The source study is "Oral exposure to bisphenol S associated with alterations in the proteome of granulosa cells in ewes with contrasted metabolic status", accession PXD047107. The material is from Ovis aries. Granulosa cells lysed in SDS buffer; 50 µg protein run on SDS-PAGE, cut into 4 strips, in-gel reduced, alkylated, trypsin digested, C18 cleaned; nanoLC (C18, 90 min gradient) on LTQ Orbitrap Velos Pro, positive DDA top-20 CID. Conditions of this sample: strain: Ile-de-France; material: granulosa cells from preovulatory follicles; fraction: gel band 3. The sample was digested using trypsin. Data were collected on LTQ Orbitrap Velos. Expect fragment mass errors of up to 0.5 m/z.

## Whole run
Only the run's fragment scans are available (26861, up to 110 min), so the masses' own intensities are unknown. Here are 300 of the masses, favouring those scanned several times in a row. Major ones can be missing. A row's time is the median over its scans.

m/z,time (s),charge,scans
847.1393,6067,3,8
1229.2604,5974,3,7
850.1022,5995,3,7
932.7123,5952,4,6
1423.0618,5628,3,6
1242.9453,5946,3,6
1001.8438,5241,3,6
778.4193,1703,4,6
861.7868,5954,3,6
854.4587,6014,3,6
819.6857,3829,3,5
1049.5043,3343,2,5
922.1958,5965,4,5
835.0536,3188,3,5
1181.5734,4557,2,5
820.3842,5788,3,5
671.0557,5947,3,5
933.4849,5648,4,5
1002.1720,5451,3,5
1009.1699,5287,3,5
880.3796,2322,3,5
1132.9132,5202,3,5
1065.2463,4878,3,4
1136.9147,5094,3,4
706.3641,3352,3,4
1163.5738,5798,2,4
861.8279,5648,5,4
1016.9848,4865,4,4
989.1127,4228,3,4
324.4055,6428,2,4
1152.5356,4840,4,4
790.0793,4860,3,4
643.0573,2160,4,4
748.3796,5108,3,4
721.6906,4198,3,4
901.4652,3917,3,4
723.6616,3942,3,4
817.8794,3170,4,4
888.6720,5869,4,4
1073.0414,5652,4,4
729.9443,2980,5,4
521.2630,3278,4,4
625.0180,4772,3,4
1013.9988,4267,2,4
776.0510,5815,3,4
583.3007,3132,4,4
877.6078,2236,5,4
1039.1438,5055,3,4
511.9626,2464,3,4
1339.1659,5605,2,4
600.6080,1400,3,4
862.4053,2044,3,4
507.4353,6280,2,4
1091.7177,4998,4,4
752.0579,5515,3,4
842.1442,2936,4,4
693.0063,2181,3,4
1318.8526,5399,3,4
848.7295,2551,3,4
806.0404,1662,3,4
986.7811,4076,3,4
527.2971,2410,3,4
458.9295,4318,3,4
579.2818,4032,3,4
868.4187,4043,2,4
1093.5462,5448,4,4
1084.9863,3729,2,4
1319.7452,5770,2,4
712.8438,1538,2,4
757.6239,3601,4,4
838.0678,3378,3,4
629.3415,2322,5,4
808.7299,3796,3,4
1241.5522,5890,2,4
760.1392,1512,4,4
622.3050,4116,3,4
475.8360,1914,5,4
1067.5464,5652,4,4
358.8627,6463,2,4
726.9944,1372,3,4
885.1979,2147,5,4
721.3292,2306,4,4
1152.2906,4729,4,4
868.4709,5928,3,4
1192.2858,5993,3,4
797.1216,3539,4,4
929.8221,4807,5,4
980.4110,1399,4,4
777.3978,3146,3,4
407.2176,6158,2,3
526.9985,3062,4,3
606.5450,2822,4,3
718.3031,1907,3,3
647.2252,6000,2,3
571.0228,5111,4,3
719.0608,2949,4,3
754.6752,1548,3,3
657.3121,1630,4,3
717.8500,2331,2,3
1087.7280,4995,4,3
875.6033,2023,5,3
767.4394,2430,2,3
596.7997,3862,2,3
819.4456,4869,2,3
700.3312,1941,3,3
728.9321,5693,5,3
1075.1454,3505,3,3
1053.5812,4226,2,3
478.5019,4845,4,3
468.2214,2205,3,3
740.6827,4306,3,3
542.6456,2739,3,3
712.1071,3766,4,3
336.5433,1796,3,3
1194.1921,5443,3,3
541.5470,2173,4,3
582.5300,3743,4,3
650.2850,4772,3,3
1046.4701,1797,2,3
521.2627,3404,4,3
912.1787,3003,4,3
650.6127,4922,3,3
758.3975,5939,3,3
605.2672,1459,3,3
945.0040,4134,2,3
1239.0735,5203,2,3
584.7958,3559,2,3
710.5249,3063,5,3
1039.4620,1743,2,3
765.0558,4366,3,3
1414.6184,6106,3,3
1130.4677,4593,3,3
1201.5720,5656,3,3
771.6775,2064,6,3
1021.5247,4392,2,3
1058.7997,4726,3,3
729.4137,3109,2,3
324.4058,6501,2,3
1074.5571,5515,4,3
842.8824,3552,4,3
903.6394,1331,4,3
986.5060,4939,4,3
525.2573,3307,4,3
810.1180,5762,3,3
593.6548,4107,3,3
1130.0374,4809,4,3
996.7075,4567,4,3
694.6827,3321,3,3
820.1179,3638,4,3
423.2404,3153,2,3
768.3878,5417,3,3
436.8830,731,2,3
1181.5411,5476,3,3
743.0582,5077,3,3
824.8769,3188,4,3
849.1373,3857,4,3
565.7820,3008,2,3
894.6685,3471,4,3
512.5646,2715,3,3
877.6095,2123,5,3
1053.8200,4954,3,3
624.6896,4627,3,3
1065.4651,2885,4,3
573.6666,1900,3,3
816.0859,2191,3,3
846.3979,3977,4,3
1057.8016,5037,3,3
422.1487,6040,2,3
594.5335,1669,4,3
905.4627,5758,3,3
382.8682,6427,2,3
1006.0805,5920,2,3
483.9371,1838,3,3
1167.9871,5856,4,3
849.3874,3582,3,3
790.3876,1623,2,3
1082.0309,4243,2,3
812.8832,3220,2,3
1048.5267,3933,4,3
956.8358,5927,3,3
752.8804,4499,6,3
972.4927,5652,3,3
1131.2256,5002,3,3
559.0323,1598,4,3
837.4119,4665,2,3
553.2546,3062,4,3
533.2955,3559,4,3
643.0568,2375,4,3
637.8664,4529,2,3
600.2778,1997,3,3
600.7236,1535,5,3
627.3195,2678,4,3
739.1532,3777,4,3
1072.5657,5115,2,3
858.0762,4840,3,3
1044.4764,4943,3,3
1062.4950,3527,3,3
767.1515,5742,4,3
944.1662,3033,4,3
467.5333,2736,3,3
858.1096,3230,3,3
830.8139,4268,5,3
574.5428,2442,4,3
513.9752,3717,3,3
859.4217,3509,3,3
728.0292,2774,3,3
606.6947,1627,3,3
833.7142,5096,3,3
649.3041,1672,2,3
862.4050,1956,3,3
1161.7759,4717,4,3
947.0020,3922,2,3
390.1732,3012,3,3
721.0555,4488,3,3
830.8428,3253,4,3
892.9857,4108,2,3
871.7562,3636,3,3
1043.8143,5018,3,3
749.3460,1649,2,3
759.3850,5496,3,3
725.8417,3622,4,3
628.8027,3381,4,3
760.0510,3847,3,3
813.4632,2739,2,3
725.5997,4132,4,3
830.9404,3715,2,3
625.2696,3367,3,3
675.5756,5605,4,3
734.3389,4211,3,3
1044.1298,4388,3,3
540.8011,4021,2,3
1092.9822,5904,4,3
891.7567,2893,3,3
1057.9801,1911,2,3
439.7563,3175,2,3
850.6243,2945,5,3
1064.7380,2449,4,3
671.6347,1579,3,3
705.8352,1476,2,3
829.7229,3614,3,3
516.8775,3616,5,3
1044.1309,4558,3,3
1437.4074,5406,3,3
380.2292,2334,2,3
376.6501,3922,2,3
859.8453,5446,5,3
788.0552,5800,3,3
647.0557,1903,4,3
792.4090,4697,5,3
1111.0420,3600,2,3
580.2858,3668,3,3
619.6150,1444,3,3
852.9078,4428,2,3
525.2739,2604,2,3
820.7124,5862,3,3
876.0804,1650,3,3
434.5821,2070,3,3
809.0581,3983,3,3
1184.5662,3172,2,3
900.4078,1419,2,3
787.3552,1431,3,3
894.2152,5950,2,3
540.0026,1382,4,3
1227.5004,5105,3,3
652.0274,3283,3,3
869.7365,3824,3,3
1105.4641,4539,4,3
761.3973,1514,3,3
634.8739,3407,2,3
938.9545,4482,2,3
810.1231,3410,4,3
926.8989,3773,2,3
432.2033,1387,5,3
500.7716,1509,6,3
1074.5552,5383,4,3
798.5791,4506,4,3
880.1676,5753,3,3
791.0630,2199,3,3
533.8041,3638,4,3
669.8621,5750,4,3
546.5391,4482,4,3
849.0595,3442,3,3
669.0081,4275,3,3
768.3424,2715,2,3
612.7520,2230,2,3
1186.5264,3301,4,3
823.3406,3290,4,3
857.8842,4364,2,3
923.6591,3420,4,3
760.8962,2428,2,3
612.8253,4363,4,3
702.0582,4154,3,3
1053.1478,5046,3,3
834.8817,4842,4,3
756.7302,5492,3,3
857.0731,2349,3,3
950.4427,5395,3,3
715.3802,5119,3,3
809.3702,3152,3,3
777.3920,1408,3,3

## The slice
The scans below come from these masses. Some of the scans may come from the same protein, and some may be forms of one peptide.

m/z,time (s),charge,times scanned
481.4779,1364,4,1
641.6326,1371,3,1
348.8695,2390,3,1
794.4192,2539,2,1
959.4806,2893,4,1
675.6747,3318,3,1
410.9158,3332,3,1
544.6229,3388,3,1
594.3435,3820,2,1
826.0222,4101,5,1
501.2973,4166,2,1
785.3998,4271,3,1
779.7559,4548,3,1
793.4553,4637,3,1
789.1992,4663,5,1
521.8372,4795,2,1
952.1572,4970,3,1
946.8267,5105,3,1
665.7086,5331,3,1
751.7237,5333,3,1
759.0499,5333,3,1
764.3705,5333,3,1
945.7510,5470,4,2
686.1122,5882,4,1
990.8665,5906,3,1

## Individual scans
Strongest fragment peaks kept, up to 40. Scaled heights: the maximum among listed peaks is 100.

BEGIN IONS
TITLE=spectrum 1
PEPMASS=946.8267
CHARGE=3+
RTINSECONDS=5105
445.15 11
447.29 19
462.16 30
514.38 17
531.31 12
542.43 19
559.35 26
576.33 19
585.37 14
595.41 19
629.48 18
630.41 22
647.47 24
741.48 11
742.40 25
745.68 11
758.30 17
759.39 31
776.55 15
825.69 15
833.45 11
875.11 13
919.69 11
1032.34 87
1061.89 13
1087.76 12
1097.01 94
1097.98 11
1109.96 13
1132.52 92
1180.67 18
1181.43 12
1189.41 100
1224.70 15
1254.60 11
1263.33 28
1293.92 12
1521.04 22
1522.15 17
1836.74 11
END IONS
Rank 1: SLNFNAEGEPELLMLANWRPAQPLK (confidence 90%)
Protein: Carbonic anhydrase 2 (CA2, P00922)
Assignments: b4-NH3 at 445.15 | b4 at 462.16 | b5-NH3 at 559.35 | b5 at 576.33 | b6-H2O at 629.48 | b6-NH3 at 630.41 | b6 or y11^2 at 647.47 | b7-H2O at 758.30 | b7-NH3 at 759.39 | b7 at 776.55 | b8 at 833.45 | y18^2 at 1032.34 | y19-H2O^2 at 1087.76 | y19^2 at 1097.01 | y20^2 at 1132.52 | y10 at 1180.67 | y21^2 at 1189.41 | y11 at 1293.92

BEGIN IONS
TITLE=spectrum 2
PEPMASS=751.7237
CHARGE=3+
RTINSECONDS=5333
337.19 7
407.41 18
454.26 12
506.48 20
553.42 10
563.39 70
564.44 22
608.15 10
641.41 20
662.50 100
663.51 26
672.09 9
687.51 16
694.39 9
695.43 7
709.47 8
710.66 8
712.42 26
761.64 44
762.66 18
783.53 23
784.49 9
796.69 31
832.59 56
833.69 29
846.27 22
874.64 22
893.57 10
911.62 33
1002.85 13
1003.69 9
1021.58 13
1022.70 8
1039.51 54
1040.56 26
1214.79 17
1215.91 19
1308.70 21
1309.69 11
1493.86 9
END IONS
Rank 1: YGDFGTAAQQPDGLAVVGVFLK (confidence 99%)
Protein: Carbonic anhydrase 2 (CA2, P00922)
Assignments: y3 at 407.41 | y4 at 506.48 | y5 at 563.39 | y5 iso1 at 564.44 | y12^2 at 608.15 | b6 at 641.41 | y6 at 662.50 | y6 iso1 at 663.51 | y13^2 at 672.09 | b7-H2O at 694.39 | b7 at 712.42 | y7 at 761.64 | y7 iso1 at 762.66 | b8 at 783.53 | b8 iso1 at 784.49 | b16^2 at 796.69 | y8 at 832.59 | y8 iso1 at 833.69 | b17^2 at 846.27 | b18^2 at 874.64 | b9-H2O at 893.57 | b9 at 911.62 | y10 at 1002.85 | y10 iso1 at 1003.69 | b10-H2O at 1021.58 | b10-H2O iso1 at 1022.70 | b10 at 1039.51 | b10 iso1 at 1040.56 | y12 at 1214.79 | b13 at 1308.70 | b13 iso1 at 1309.69

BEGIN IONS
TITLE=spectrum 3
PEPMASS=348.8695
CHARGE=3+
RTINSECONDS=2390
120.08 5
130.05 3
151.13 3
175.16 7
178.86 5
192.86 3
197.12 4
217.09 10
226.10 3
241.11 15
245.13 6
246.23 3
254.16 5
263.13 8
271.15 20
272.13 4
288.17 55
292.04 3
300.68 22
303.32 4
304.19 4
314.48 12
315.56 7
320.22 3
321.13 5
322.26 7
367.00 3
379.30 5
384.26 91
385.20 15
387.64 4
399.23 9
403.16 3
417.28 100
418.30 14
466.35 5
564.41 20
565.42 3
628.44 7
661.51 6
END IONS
Rank 1: NRIPFELR (confidence 99%)
Protein: glutathione transferase (JEQ12_007532, A0A6P7D3C1)
Assignments: imm(F) at 120.08 | y1 at 175.16 | b4^2 at 241.11 | b2-NH3 at 254.16 | b2 at 271.15 | y2 at 288.17 | b5^2 at 314.48 | b3 at 384.26 | b3 iso1 at 385.20 | y3-H2O at 399.23 | y3 at 417.28 | y3 iso1 at 418.30 | y4 at 564.41 | y4 iso1 at 565.42 | b5 at 628.44 | y5 at 661.51

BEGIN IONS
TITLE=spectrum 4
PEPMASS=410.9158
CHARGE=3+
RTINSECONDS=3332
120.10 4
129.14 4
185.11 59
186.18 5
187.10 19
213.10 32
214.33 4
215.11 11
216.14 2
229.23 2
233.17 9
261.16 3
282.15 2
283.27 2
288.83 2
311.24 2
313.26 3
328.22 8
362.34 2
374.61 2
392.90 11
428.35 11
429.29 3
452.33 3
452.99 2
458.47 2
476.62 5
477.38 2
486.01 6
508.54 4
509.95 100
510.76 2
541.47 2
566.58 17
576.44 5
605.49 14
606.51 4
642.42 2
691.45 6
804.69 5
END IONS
Rank 1: VLDVLDSIKTK (confidence 99%)
Protein: Carbonic anhydrase 2 (CA2, P00922)
Assignments: y1-H2O at 129.14 | a2 at 185.11 | b2 at 213.10 | b3 at 328.22 | b8^2 at 428.35 | y8^2 at 452.33 | y9^2 at 509.95 | y10^2 at 566.58 | y5 at 576.44 | y6 at 691.45

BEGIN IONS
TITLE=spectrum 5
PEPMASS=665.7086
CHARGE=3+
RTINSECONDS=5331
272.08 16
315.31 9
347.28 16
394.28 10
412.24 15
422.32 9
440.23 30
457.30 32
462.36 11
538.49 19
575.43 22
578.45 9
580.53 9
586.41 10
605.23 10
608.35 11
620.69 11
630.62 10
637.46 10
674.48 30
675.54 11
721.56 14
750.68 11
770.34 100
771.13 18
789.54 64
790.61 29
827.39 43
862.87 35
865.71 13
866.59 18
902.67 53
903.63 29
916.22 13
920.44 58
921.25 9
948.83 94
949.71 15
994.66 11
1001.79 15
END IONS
Rank 1: VGDANPALQKVLDVLDSIK (confidence 99%)
Protein: Carbonic anhydrase 2 (CA2, P00922)
Assignments: b3 at 272.08 | y3 at 347.28 | b5-NH3 at 440.23 | b5 at 457.30 | y4 at 462.36 | b11-H2O^2 at 538.49 | y5 at 575.43 | b7-NH3 at 608.35 | y6 at 674.48 | y6 iso1 at 675.54 | y13^2 at 721.56 | y14^2 at 770.34 | y7 at 789.54 | y7 iso1 at 790.61 | y15^2 at 827.39 | y16^2 at 862.87 | b9 at 866.59 | y8 at 902.67 | y8 iso1 at 903.63 | b18-H2O^2 at 916.22 | y17^2 at 920.44 | y18^2 at 948.83 | b10 at 994.66 | y9 at 1001.79

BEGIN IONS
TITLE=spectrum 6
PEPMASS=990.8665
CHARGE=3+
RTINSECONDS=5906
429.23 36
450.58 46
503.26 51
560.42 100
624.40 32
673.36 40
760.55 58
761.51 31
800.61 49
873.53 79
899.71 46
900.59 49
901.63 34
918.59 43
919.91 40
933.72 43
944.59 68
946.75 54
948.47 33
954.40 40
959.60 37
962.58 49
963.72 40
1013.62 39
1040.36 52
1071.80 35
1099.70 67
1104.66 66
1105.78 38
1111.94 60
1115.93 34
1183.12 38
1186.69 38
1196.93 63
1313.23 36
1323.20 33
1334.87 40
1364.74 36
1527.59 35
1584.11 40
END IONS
Rank 1: SGESPTTNVLLSPLSVATALSALSLGAEQR at M+1 (confidence 90%)
Protein: Serpin family F member 1 (SERPINF1, A0AC11ES69)
Assignments: y4 at 503.26 | y5 at 560.42 | y6 at 673.36 | y7 at 760.55 | y7 iso1 at 761.51 | y8 or b9 at 873.53 | y9 at 944.59 | b21^2 at 1013.62 | b22-H2O^2 or y21-H2O^2 at 1040.36 | b11 at 1099.70 | b12 at 1186.69 | b25-H2O^2 at 1196.93

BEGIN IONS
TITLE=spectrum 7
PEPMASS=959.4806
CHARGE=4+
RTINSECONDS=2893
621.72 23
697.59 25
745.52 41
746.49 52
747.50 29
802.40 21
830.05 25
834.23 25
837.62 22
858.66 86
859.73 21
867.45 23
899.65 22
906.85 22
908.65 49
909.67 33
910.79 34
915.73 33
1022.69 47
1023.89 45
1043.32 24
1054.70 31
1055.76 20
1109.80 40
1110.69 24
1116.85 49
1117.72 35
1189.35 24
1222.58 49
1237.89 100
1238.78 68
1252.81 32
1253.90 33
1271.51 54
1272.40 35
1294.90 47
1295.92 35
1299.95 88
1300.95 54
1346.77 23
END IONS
Rank 1: NRPPLATSANSKGPPDFSSDEEREPTPVLGSGAAVAGR (confidence 90%)
Protein: Uncharacterized protein (JEQ12_014698, A0A6P7DX79)
Assignments: y9 at 745.52 | y17^2 at 834.23 | b8 at 837.62 | y10 at 858.66 | y10 iso1 at 859.73 | b9 at 908.65 | b9 iso1 at 909.67 | b10 at 1022.69 | y21^2 at 1043.32 | y12 at 1054.70 | y12 iso1 at 1055.76 | b11 at 1109.80 | b11 iso1 at 1110.69 | y22^2 at 1116.85 | y36^3 at 1189.35 | y24^2 at 1222.58 | b12 at 1237.89 | b12 iso1 at 1238.78 | y14 at 1252.81 | y25^2 at 1271.51 | b13 at 1294.90 | b13 iso1 at 1295.92 | y26^2 at 1299.95

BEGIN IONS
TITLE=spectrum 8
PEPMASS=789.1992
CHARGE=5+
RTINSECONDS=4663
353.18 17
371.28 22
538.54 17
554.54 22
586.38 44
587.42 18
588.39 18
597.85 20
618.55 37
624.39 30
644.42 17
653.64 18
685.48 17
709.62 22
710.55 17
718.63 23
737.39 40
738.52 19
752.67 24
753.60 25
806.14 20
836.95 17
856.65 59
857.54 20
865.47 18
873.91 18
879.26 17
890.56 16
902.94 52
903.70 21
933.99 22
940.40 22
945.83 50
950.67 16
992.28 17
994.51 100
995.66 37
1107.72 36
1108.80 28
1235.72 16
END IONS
Rank 1: LHDEEIQELQAQIQEQHVQIDMDVSKPDLTAALR at M+1 (confidence 80%); another sequence or form (confidence 20%)
Protein: Vimentin (JEQ12_004197, A0A6P3EK74), if the peptide is right
Assignments: b9^2 at 554.54 | b10^2 at 618.55 | b5 at 624.39 | y6 at 644.42 | b6 at 737.39 | b6 iso1 at 738.52 | y8 at 856.65 | y8 iso1 at 857.54 | b7 at 865.47 | y23^3 at 879.26 | y24^3 or b15^2 at 902.94 | y25^3 at 945.83 | b8 at 994.51 | b8 iso1 at 995.66 | b9 at 1107.72 | b9 iso1 at 1108.80 | b10 at 1235.72

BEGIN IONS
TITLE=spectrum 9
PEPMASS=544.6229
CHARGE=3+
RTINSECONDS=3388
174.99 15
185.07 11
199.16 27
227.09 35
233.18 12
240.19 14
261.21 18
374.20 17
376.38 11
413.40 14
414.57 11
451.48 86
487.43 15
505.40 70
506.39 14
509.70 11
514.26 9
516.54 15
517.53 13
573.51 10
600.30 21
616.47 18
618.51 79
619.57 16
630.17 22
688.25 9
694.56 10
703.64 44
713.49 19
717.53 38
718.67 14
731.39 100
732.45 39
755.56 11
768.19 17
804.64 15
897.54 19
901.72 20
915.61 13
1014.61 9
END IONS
Rank 1: PEFLEDPSVLTKEK (confidence 99%)
Protein: Uncharacterized protein (JEQ12_014698, A0A6P7DX79)
Assignments: a2 at 199.16 | b2 at 227.09 | b3 at 374.20 | y8^2 at 451.48 | b4 or y4-H2O at 487.43 | y4 at 505.40 | y4 iso1 at 506.39 | y10^2 at 573.51 | b5 at 616.47 | y5 at 618.51 | y5 iso1 at 619.57 | y11^2 at 630.17 | y12-H2O^2 at 694.56 | y12^2 at 703.64 | b6-H2O at 713.49 | y6 at 717.53 | y6 iso1 at 718.67 | b6 at 731.39 | b6 iso1 at 732.45 | y13^2 at 768.19 | y7 at 804.64 | b8-H2O at 897.54 | y8 at 901.72 | b8 at 915.61 | b9 at 1014.61

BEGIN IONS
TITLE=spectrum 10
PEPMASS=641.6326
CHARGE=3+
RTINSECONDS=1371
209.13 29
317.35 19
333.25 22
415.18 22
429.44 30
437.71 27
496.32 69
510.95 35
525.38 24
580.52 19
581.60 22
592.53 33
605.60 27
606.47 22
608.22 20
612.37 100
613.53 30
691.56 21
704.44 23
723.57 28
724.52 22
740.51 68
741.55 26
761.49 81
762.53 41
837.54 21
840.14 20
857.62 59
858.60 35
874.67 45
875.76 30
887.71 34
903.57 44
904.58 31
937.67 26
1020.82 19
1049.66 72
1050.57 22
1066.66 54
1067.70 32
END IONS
Rank 1: AYQDRYHDLGAHYSAR (confidence 90%)
Protein: NADH dehydrogenase [ubiquinone] 1 beta subcomplex subunit 10 (JEQ12_012218, A0A6P3EI17)
Assignments: y5^2 at 317.35 | y3 at 333.25 | y8^2 at 437.71 | y4 at 496.32 | b8^2 at 525.38 | y6 at 704.44 | y12^2 at 723.57 | y7 at 761.49 | y7 iso1 at 762.53 | y8 at 874.67 | y8 iso1 at 875.76 | b8 at 1049.66 | b8 iso1 at 1050.57

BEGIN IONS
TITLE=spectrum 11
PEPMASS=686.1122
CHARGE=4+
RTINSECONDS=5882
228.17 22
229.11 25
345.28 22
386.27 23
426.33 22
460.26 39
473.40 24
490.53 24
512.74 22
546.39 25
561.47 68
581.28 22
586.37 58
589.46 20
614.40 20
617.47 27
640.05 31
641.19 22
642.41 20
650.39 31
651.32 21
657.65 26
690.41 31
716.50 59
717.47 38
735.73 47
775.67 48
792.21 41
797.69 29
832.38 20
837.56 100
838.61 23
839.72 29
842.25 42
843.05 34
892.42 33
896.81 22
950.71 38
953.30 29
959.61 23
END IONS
Rank 1: VKEDEDDKTVLDLAVVLFETATLR, carrying a sodium ion in place of a proton (+21.982 Da) at an undetermined site (confidence 40%); another sequence or form (confidence 60%)
Protein: Endoplasmin (JEQ12_014739, A0A6P3TF14), if the peptide is right
Assignments: b2 at 228.17 | y4 at 460.26 | y5 at 561.47 | y6 at 690.41 | b6 at 716.50 | y13^2 at 735.73 | y14^2 at 792.21 | b14^2 at 797.69 | y7 at 837.56 | y7 iso1 at 838.61 | y16^2 at 892.42 | b16^2 at 896.81 | y8 at 950.71 | b17^2 at 953.30 | b8 at 959.61

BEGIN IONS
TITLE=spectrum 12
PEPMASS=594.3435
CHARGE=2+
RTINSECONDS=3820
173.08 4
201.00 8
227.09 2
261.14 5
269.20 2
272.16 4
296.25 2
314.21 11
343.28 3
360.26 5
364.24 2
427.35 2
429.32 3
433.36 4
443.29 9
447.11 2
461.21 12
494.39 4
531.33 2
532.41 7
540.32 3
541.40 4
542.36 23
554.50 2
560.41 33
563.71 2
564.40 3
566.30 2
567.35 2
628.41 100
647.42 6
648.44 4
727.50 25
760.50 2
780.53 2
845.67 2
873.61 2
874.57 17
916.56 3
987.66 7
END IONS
Rank 1: SILFVPTSAPR (confidence 99%)
Protein: Endoplasmin (JEQ12_014739, A0A6P3TF14)
Assignments: a2 at 173.08 | b2 at 201.00 | y2 at 272.16 | b3-H2O at 296.25 | b3 at 314.21 | y3 at 343.28 | a4 at 433.36 | b4-H2O at 443.29 | b4 at 461.21 | y9^2 at 494.39 | a5 at 532.41 | b5-H2O at 542.36 | b5 at 560.41 | y6 at 628.41 | y7 at 727.50 | y8 at 874.57 | b9 at 916.56 | y9 at 987.66

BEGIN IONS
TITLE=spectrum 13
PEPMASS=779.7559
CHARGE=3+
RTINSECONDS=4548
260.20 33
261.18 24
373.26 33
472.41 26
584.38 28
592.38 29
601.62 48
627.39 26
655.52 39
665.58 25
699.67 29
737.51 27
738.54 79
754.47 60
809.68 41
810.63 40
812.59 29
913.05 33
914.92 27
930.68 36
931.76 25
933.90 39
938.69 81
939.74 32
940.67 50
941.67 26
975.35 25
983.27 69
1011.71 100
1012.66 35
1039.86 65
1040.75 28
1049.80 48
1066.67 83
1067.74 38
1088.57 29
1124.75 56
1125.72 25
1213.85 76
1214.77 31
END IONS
Rank 1: QRVEAAVGEALFQEAHEVILK (confidence 99%)
Protein: a variant or close relative of glutathione transferase (JEQ12_007532, A0A6P7D3C1)
Assignments: y2 at 260.20 | y3 at 373.26 | y4 at 472.41 | b5 at 584.38 | y5 at 601.62 | b6 at 655.52 | y12^2 at 699.67 | b7-NH3 or y20^3 at 737.51 | y6 at 738.54 | b7 at 754.47 | y7 at 809.68 | y17^2 at 913.05 | b17^2 at 933.90 | y8 at 938.69 | y8 iso1 at 939.74 | b9 at 940.67 | b9 iso1 at 941.67 | b18^2 at 983.27 | b10 at 1011.71 | b10 iso1 at 1012.66 | b19^2 at 1039.86 | y9 at 1066.67 | y9 iso1 at 1067.74 | b11 at 1124.75 | b11 iso1 at 1125.72 | y10 at 1213.85 | y10 iso1 at 1214.77

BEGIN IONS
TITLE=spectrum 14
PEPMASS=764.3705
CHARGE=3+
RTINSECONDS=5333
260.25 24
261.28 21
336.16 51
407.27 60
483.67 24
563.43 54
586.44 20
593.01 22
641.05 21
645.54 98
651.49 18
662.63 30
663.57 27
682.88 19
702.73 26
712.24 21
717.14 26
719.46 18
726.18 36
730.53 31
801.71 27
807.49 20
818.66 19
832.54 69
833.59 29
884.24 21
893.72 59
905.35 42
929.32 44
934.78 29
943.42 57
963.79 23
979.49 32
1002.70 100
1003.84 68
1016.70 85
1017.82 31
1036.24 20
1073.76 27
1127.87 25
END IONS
Relative to scan 2, this peptide measures about 37.94 Da heavier. Recurring here: that scan's b7, y3, y5, y8 and y10. Shifted by that mass, divided by the ion's charge: scan 2's b18^2 to 893.72.
Rank 1: YGDFGTAAQQPDGLAVVGVFLK and a calcium ion in place of two protons (+37.947 Da), position not fixed by the fragments (confidence 90%)
Protein: Carbonic anhydrase 2 (CA2, P00922)
Assignments: y2 at 260.25 | b3 at 336.16 | y3 at 407.27 | y5 at 563.43 | b12^2 at 645.54 | b7 at 712.24 | b14^2 at 730.53 | y8 at 832.54 | y8 iso1 at 833.59 | b18^2 at 893.72 | y18^2 at 905.35 | b19^2 at 943.42 | y10 at 1002.70 | y10 iso1 at 1003.84 | b20^2 at 1016.70 | y20^2 at 1036.24

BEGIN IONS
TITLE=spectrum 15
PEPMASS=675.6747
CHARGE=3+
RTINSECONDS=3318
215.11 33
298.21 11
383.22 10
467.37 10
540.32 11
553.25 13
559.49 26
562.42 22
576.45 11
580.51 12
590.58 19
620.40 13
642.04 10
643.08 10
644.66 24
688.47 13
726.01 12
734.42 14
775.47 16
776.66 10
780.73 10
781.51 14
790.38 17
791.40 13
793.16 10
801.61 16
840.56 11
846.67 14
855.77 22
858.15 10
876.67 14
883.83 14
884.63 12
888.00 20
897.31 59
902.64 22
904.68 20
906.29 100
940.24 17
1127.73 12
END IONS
Rank 1: TITLEVEPSDTIENVKAK with a calcium ion in place of two protons (+37.947 Da); the site is not settled (confidence 90%)
Protein: Ubiquitin-ribosomal protein eL40 fusion protein (UBA52, P0C276) (or a close relative)
Assignments: b2 at 215.11 | b3-H2O at 298.21 | b5-H2O at 540.32 | y5 at 559.49 | b10^2 at 562.42 | y11^2 at 620.40 | y6 at 688.47 | y7 at 801.61 | b15^2 at 840.56 | y15-H2O^2 at 846.67 | y15^2 at 855.77 | y16-H2O^2 at 897.31 | y8 at 902.64 | b16^2 at 904.68 | y16^2 at 906.29 | b17^2 at 940.24

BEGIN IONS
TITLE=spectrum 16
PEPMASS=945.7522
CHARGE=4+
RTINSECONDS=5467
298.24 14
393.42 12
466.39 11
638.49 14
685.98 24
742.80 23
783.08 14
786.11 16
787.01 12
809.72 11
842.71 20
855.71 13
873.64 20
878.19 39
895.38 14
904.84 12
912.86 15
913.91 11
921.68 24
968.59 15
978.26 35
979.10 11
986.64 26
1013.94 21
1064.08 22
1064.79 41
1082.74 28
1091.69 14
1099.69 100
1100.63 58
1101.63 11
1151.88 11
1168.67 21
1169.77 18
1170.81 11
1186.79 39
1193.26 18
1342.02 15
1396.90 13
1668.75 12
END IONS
Rank 1: SGESPTTNVLLSPLSVATALSALSLGAEQRTESSIHR (confidence 90%)
Protein: Serpin family F member 1 (SERPINF1, A0AC11ES69)
Assignments: y12^2 at 685.98 | y13^2 or b15^2 at 742.80 | y14^2 at 786.11 | y15^2 at 842.71 | b9 at 873.64 | b18^2 at 878.19 | b19-H2O^2 at 904.84 | y17^2 at 921.68 | b10-H2O or y8-NH3 at 968.59 | y18^2 at 978.26 | b10 at 986.64 | y19^2 or b21^2 at 1013.94 | y20^2 at 1064.08 | b11-NH3 at 1082.74 | b11 or y21^2 at 1099.69 | b12-H2O at 1168.67 | b12-H2O iso1 at 1169.77 | b12 at 1186.79 | b14 at 1396.90

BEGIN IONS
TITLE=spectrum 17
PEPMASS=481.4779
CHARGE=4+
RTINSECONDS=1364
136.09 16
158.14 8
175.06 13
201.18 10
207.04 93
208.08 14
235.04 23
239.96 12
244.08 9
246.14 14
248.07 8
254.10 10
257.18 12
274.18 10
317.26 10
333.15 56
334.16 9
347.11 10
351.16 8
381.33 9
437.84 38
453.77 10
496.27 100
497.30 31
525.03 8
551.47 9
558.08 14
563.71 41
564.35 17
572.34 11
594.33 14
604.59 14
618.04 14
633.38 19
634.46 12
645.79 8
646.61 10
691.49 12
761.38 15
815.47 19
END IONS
The same neutral mass as scan 10, at another charge and at about the same time. Recurring here: scan 10's y3, y4, y5^2, y7 and y8^2.
Rank 1: AYQDRYHDLGAHYSAR (confidence 99%)
Protein: NADH dehydrogenase [ubiquinone] 1 beta subcomplex subunit 10 (JEQ12_012218, A0A6P3EI17)
Assignments: imm(Y) at 136.09 | y1-NH3 at 158.14 | y1 at 175.06 | a2 at 207.04 | b2 at 235.04 | y2 at 246.14 | y5^2 at 317.26 | y3 at 333.15 | y7^2 at 381.33 | y8^2 at 437.84 | y4 at 496.27 | y4 iso1 at 497.30 | y10^2 or y14^3 at 563.71 | y5 at 633.38 | b11^2 or y11^2 at 645.79 | y7 at 761.38

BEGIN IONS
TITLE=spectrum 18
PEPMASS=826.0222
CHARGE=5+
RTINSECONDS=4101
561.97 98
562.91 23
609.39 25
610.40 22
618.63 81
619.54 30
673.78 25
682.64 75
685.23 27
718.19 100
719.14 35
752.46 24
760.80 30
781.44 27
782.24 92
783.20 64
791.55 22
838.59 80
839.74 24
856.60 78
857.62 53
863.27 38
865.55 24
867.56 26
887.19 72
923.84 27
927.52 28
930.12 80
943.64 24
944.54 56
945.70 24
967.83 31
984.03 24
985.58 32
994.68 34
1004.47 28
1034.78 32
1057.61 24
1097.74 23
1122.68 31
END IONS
Rank 1: KLHDEEIQELQAQIQEQH(cam)VQIDMDVSKPDLTAALR (confidence 10%); KLHDEEIQELQAQIQEQHVQIDMDVSK(cam)PDLTAALR (confidence 10%); KLHDEEIQELQAQIQEQHVQIDM(cam)DVSKPDLTAALR (confidence 5%); another sequence or form (confidence 75%)
The doubt is over which residue is modified.
Protein: Vimentin (JEQ12_004197, A0A6P3EK74), if the peptide is right
Assignments (first sequence): b9^2 at 561.97 | b11^2 at 682.64 | b12^2 at 718.19 | b6 or b18^3 at 752.46 | b14^2 at 838.59 | y8 at 856.60 | y8 iso1 at 857.62 | b7 at 865.55 | y16^2 at 887.19 | y17-H2O^2 at 927.52 | y19^2 at 1097.74 | b9 at 1122.68

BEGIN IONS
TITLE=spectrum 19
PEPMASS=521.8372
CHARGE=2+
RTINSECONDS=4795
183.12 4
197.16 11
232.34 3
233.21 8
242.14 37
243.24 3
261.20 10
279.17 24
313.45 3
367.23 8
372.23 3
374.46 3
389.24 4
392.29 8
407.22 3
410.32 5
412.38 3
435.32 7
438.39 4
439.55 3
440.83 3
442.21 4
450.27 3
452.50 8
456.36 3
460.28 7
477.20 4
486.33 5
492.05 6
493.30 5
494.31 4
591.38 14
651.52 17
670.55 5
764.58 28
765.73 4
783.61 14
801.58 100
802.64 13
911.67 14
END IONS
Rank 1: LKPLAQLFL (confidence 99%)
Protein: glutathione transferase (JEQ12_007532, A0A6P7D3C1)
Assignments: b2 at 242.14 | y2-H2O at 261.20 | y2 at 279.17 | y3 at 392.29 | b4-NH3 at 435.32 | b4 at 452.50 | y5 at 591.38 | b6 at 651.52 | b7 at 764.58 | b7 iso1 at 765.73 | y7 at 801.58 | y7 iso1 at 802.64 | b8 at 911.67

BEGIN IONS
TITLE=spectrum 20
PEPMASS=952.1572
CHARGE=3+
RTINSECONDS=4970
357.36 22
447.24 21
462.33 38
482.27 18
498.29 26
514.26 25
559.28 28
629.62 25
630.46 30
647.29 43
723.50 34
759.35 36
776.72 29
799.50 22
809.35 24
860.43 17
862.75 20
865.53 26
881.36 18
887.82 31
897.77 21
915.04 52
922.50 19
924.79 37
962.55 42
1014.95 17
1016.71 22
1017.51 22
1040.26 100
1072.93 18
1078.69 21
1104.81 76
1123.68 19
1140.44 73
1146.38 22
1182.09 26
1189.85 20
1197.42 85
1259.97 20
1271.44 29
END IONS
Compared with scan 1, the neutral mass is about 15.99 Da heavier. Shared peaks include scan 1's b4. Moved by the same mass, divided by the ion's charge: scan 1's y18^2 to 1040.26, y19^2 to 1104.81, y20^2 to 1140.44, y21^2 to 1197.42.
Rank 1: SLNFNAEGEPELLM(ox)LANWRPAQPLK (confidence 90%)
Protein: Carbonic anhydrase 2 (CA2, P00922)
Assignments: y3 at 357.36 | b4 at 462.33 | y8^2 at 498.29 | b5-NH3 at 559.28 | b6-NH3 at 630.46 | b6 at 647.29 | b7-NH3 at 759.35 | y7 at 809.35 | b9 at 962.55 | y18^2 at 1040.26 | y19^2 at 1104.81 | y20^2 at 1140.44 | y21^2 at 1197.42

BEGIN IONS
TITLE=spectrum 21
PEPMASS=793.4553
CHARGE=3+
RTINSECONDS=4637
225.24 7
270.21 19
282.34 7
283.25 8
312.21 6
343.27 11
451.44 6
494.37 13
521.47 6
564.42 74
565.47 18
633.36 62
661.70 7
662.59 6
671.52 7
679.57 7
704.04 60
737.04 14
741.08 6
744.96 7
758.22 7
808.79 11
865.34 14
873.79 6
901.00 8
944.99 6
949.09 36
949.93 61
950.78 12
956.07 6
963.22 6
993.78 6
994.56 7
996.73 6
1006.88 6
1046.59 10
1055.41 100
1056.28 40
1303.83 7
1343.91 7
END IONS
Rank 1: AVVPDPALKPLALLYEQAASRR (confidence 90%)
Protein: Carbonic anhydrase 2 (CA2, P00922)
Assignments: b3 at 270.21 | y17^3 at 633.36 | y19^3 at 704.04 | y20^3 at 737.04 | y14^2 at 808.79 | y15^2 at 865.34 | y17^2 at 949.09 | y18^2 at 1006.88 | y19^2 at 1055.41

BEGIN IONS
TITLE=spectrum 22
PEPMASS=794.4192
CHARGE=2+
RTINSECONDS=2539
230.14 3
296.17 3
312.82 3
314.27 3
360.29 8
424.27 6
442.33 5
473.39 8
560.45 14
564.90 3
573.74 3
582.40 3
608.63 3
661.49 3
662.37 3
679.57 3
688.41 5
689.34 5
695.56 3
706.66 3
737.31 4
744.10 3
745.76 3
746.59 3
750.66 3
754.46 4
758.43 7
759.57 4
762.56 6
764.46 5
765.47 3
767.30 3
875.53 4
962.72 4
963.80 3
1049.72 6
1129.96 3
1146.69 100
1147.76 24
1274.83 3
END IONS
Rank 1: no peptide assigned

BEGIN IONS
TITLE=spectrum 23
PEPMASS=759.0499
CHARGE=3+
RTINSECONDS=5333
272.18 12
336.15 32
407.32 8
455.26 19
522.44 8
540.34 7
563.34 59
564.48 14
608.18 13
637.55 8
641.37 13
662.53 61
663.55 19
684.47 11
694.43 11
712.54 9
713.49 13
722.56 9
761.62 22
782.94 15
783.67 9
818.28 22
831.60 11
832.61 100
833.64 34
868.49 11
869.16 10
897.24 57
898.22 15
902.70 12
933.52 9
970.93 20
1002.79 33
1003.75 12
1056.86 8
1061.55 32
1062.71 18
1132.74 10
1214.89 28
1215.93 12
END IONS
Rank 1: not identified

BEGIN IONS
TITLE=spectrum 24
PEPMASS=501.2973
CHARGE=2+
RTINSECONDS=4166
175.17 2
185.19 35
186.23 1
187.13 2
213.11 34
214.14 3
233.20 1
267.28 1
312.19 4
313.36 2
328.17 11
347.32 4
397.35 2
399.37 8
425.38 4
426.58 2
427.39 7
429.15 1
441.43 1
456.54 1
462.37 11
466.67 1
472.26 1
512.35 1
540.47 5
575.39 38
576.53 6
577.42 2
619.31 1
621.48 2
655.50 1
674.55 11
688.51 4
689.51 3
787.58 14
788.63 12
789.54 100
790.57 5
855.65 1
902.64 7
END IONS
Relative to scan 4, this peptide measures about 229.15 Da lighter. Shared peaks include that scan's b2 and b3. Moved by the same mass: scan 4's y5 to 347.32 (y3 here), y6 to 462.37 (y4 here).
Rank 1: VLDVLDSIK (confidence 99%)
Protein: Carbonic anhydrase 2 (CA2, P00922)
Assignments: a2 at 185.19 | b2 at 213.11 | b3 at 328.17 | y3 at 347.32 | a4 at 399.37 | b4 at 427.39 | y4 at 462.37 | b5 at 540.47 | y5 at 575.39 | y5 iso1 at 576.53 | b6 at 655.50 | y6 at 674.55 | y7 at 789.54 | y7 iso1 at 790.57 | y8 at 902.64

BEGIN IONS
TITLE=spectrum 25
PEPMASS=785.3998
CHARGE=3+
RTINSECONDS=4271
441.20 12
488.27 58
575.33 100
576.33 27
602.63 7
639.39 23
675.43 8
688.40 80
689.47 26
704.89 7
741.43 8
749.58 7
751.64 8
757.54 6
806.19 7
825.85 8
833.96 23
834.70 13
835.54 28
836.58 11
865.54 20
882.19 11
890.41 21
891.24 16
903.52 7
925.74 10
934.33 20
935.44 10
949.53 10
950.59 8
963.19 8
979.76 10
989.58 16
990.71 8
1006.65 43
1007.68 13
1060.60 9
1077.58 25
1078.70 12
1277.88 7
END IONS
Rank 1: VFGHPDIVINNAAGNFISPSER (confidence 90%)
Protein: 2,4-dienoyl-CoA reductase 1 (DECR1, A0AC11DL83)
Assignments: b4 at 441.20 | y4 at 488.27 | y5 at 575.33 | y5 iso1 at 576.33 | b12^2 at 639.39 | y6 at 688.40 | y6 iso1 at 689.47 | b15-H2O^2 at 751.64 | b16^2 at 833.96 | y7 at 835.54 | y7 iso1 at 836.58 | b8 at 865.54 | b17^2 at 890.41 | b18^2 at 934.33 | y8 at 949.53 | y9-NH3 at 989.58 | y9-NH3 iso1 at 990.71 | y9 at 1006.65 | y9 iso1 at 1007.68 | y10-NH3 at 1060.60 | y10 at 1077.58 | y10 iso1 at 1078.70 | b12 at 1277.88

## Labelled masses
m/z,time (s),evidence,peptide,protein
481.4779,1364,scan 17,AYQDRYHDLGAHYSAR,NADH dehydrogenase [ubiquinone] 1 beta subcomplex subunit 10 (A0A6P3EI17)
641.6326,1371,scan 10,AYQDRYHDLGAHYSAR,NADH dehydrogenase [ubiquinone] 1 beta subcomplex subunit 10 (A0A6P3EI17)
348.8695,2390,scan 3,NRIPFELR,glutathione transferase (A0A6P7D3C1)
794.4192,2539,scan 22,unknown,-
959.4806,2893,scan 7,NRPPLATSANSKGPPDFSSDEEREPTPVLGSGAAVAGR,Uncharacterized protein (A0A6P7DX79)
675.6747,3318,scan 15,"TITLEVEPSDTIENVKAK and a calcium ion in place of two protons (+37.947 Da), position not fixed by the fragments",UBA52 (or a close relative)
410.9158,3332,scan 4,VLDVLDSIKTK,CA2
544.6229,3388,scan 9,PEFLEDPSVLTKEK,Uncharacterized protein (A0A6P7DX79)
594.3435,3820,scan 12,SILFVPTSAPR,Endoplasmin (A0A6P3TF14)
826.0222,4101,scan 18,KLHDEEIQELQAQIQEQH(cam)VQIDMDVSKPDLTAALR (only a guess),"Vimentin (A0A6P3EK74), if the peptide is right"
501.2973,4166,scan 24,VLDVLDSIK,CA2
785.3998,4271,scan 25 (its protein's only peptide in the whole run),VFGHPDIVINNAAGNFISPSER,DECR1 (rests on one peptide)
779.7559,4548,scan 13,QRVEAAVGEALFQEAHEVILK,a variant or close relative of glutathione transferase (A0A6P7D3C1)
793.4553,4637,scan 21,AVVPDPALKPLALLYEQAASRR,CA2
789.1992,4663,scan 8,LHDEEIQELQAQIQEQHVQIDMDVSKPDLTAALR at M+1 (uncertain),"Vimentin (A0A6P3EK74), if the peptide is right"
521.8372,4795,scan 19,LKPLAQLFL,glutathione transferase (A0A6P7D3C1)
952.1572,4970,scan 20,SLNFNAEGEPELLM(ox)LANWRPAQPLK,CA2
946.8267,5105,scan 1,SLNFNAEGEPELLMLANWRPAQPLK,CA2
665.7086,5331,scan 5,VGDANPALQKVLDVLDSIK,CA2
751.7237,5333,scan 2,YGDFGTAAQQPDGLAVVGVFLK,CA2
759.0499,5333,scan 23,unknown,-
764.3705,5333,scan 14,"YGDFGTAAQQPDGLAVVGVFLK, carrying a calcium ion in place of two protons (+37.947 Da) at an undetermined site",CA2
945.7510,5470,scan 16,SGESPTTNVLLSPLSVATALSALSLGAEQRTESSIHR,SERPINF1
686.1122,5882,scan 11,"VKEDEDDKTVLDLAVVLFETATLR and a sodium ion in place of a proton (+21.982 Da), position not fixed by the fragments (only a guess)","Endoplasmin (A0A6P3TF14), if the peptide is right"
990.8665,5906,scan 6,SGESPTTNVLLSPLSVATALSALSLGAEQR at M+1,SERPINF1

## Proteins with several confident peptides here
- Scans 1, 2, 4, 5, 14, 20, 21 and 24: 6 peptides of Carbonic anhydrase 2 (CA2, P00922). These scans cover residues 37-58, 127-169 and 227-251 of its 260 residues.
- Scans 3, 13 and 19: 3 peptides of glutathione transferase (JEQ12_007532, A0A6P7D3C1) or of its close relatives.
- Scans 6 and 16: 2 peptides of Serpin family F member 1 (SERPINF1, A0AC11ES69). These scans cover residues 89-125 of its 437 residues.
- Scans 7 and 9: 2 peptides of Uncharacterized protein (JEQ12_014698, A0A6P7DX79). These scans cover residues 2-15 and 49-86 of its 454 residues.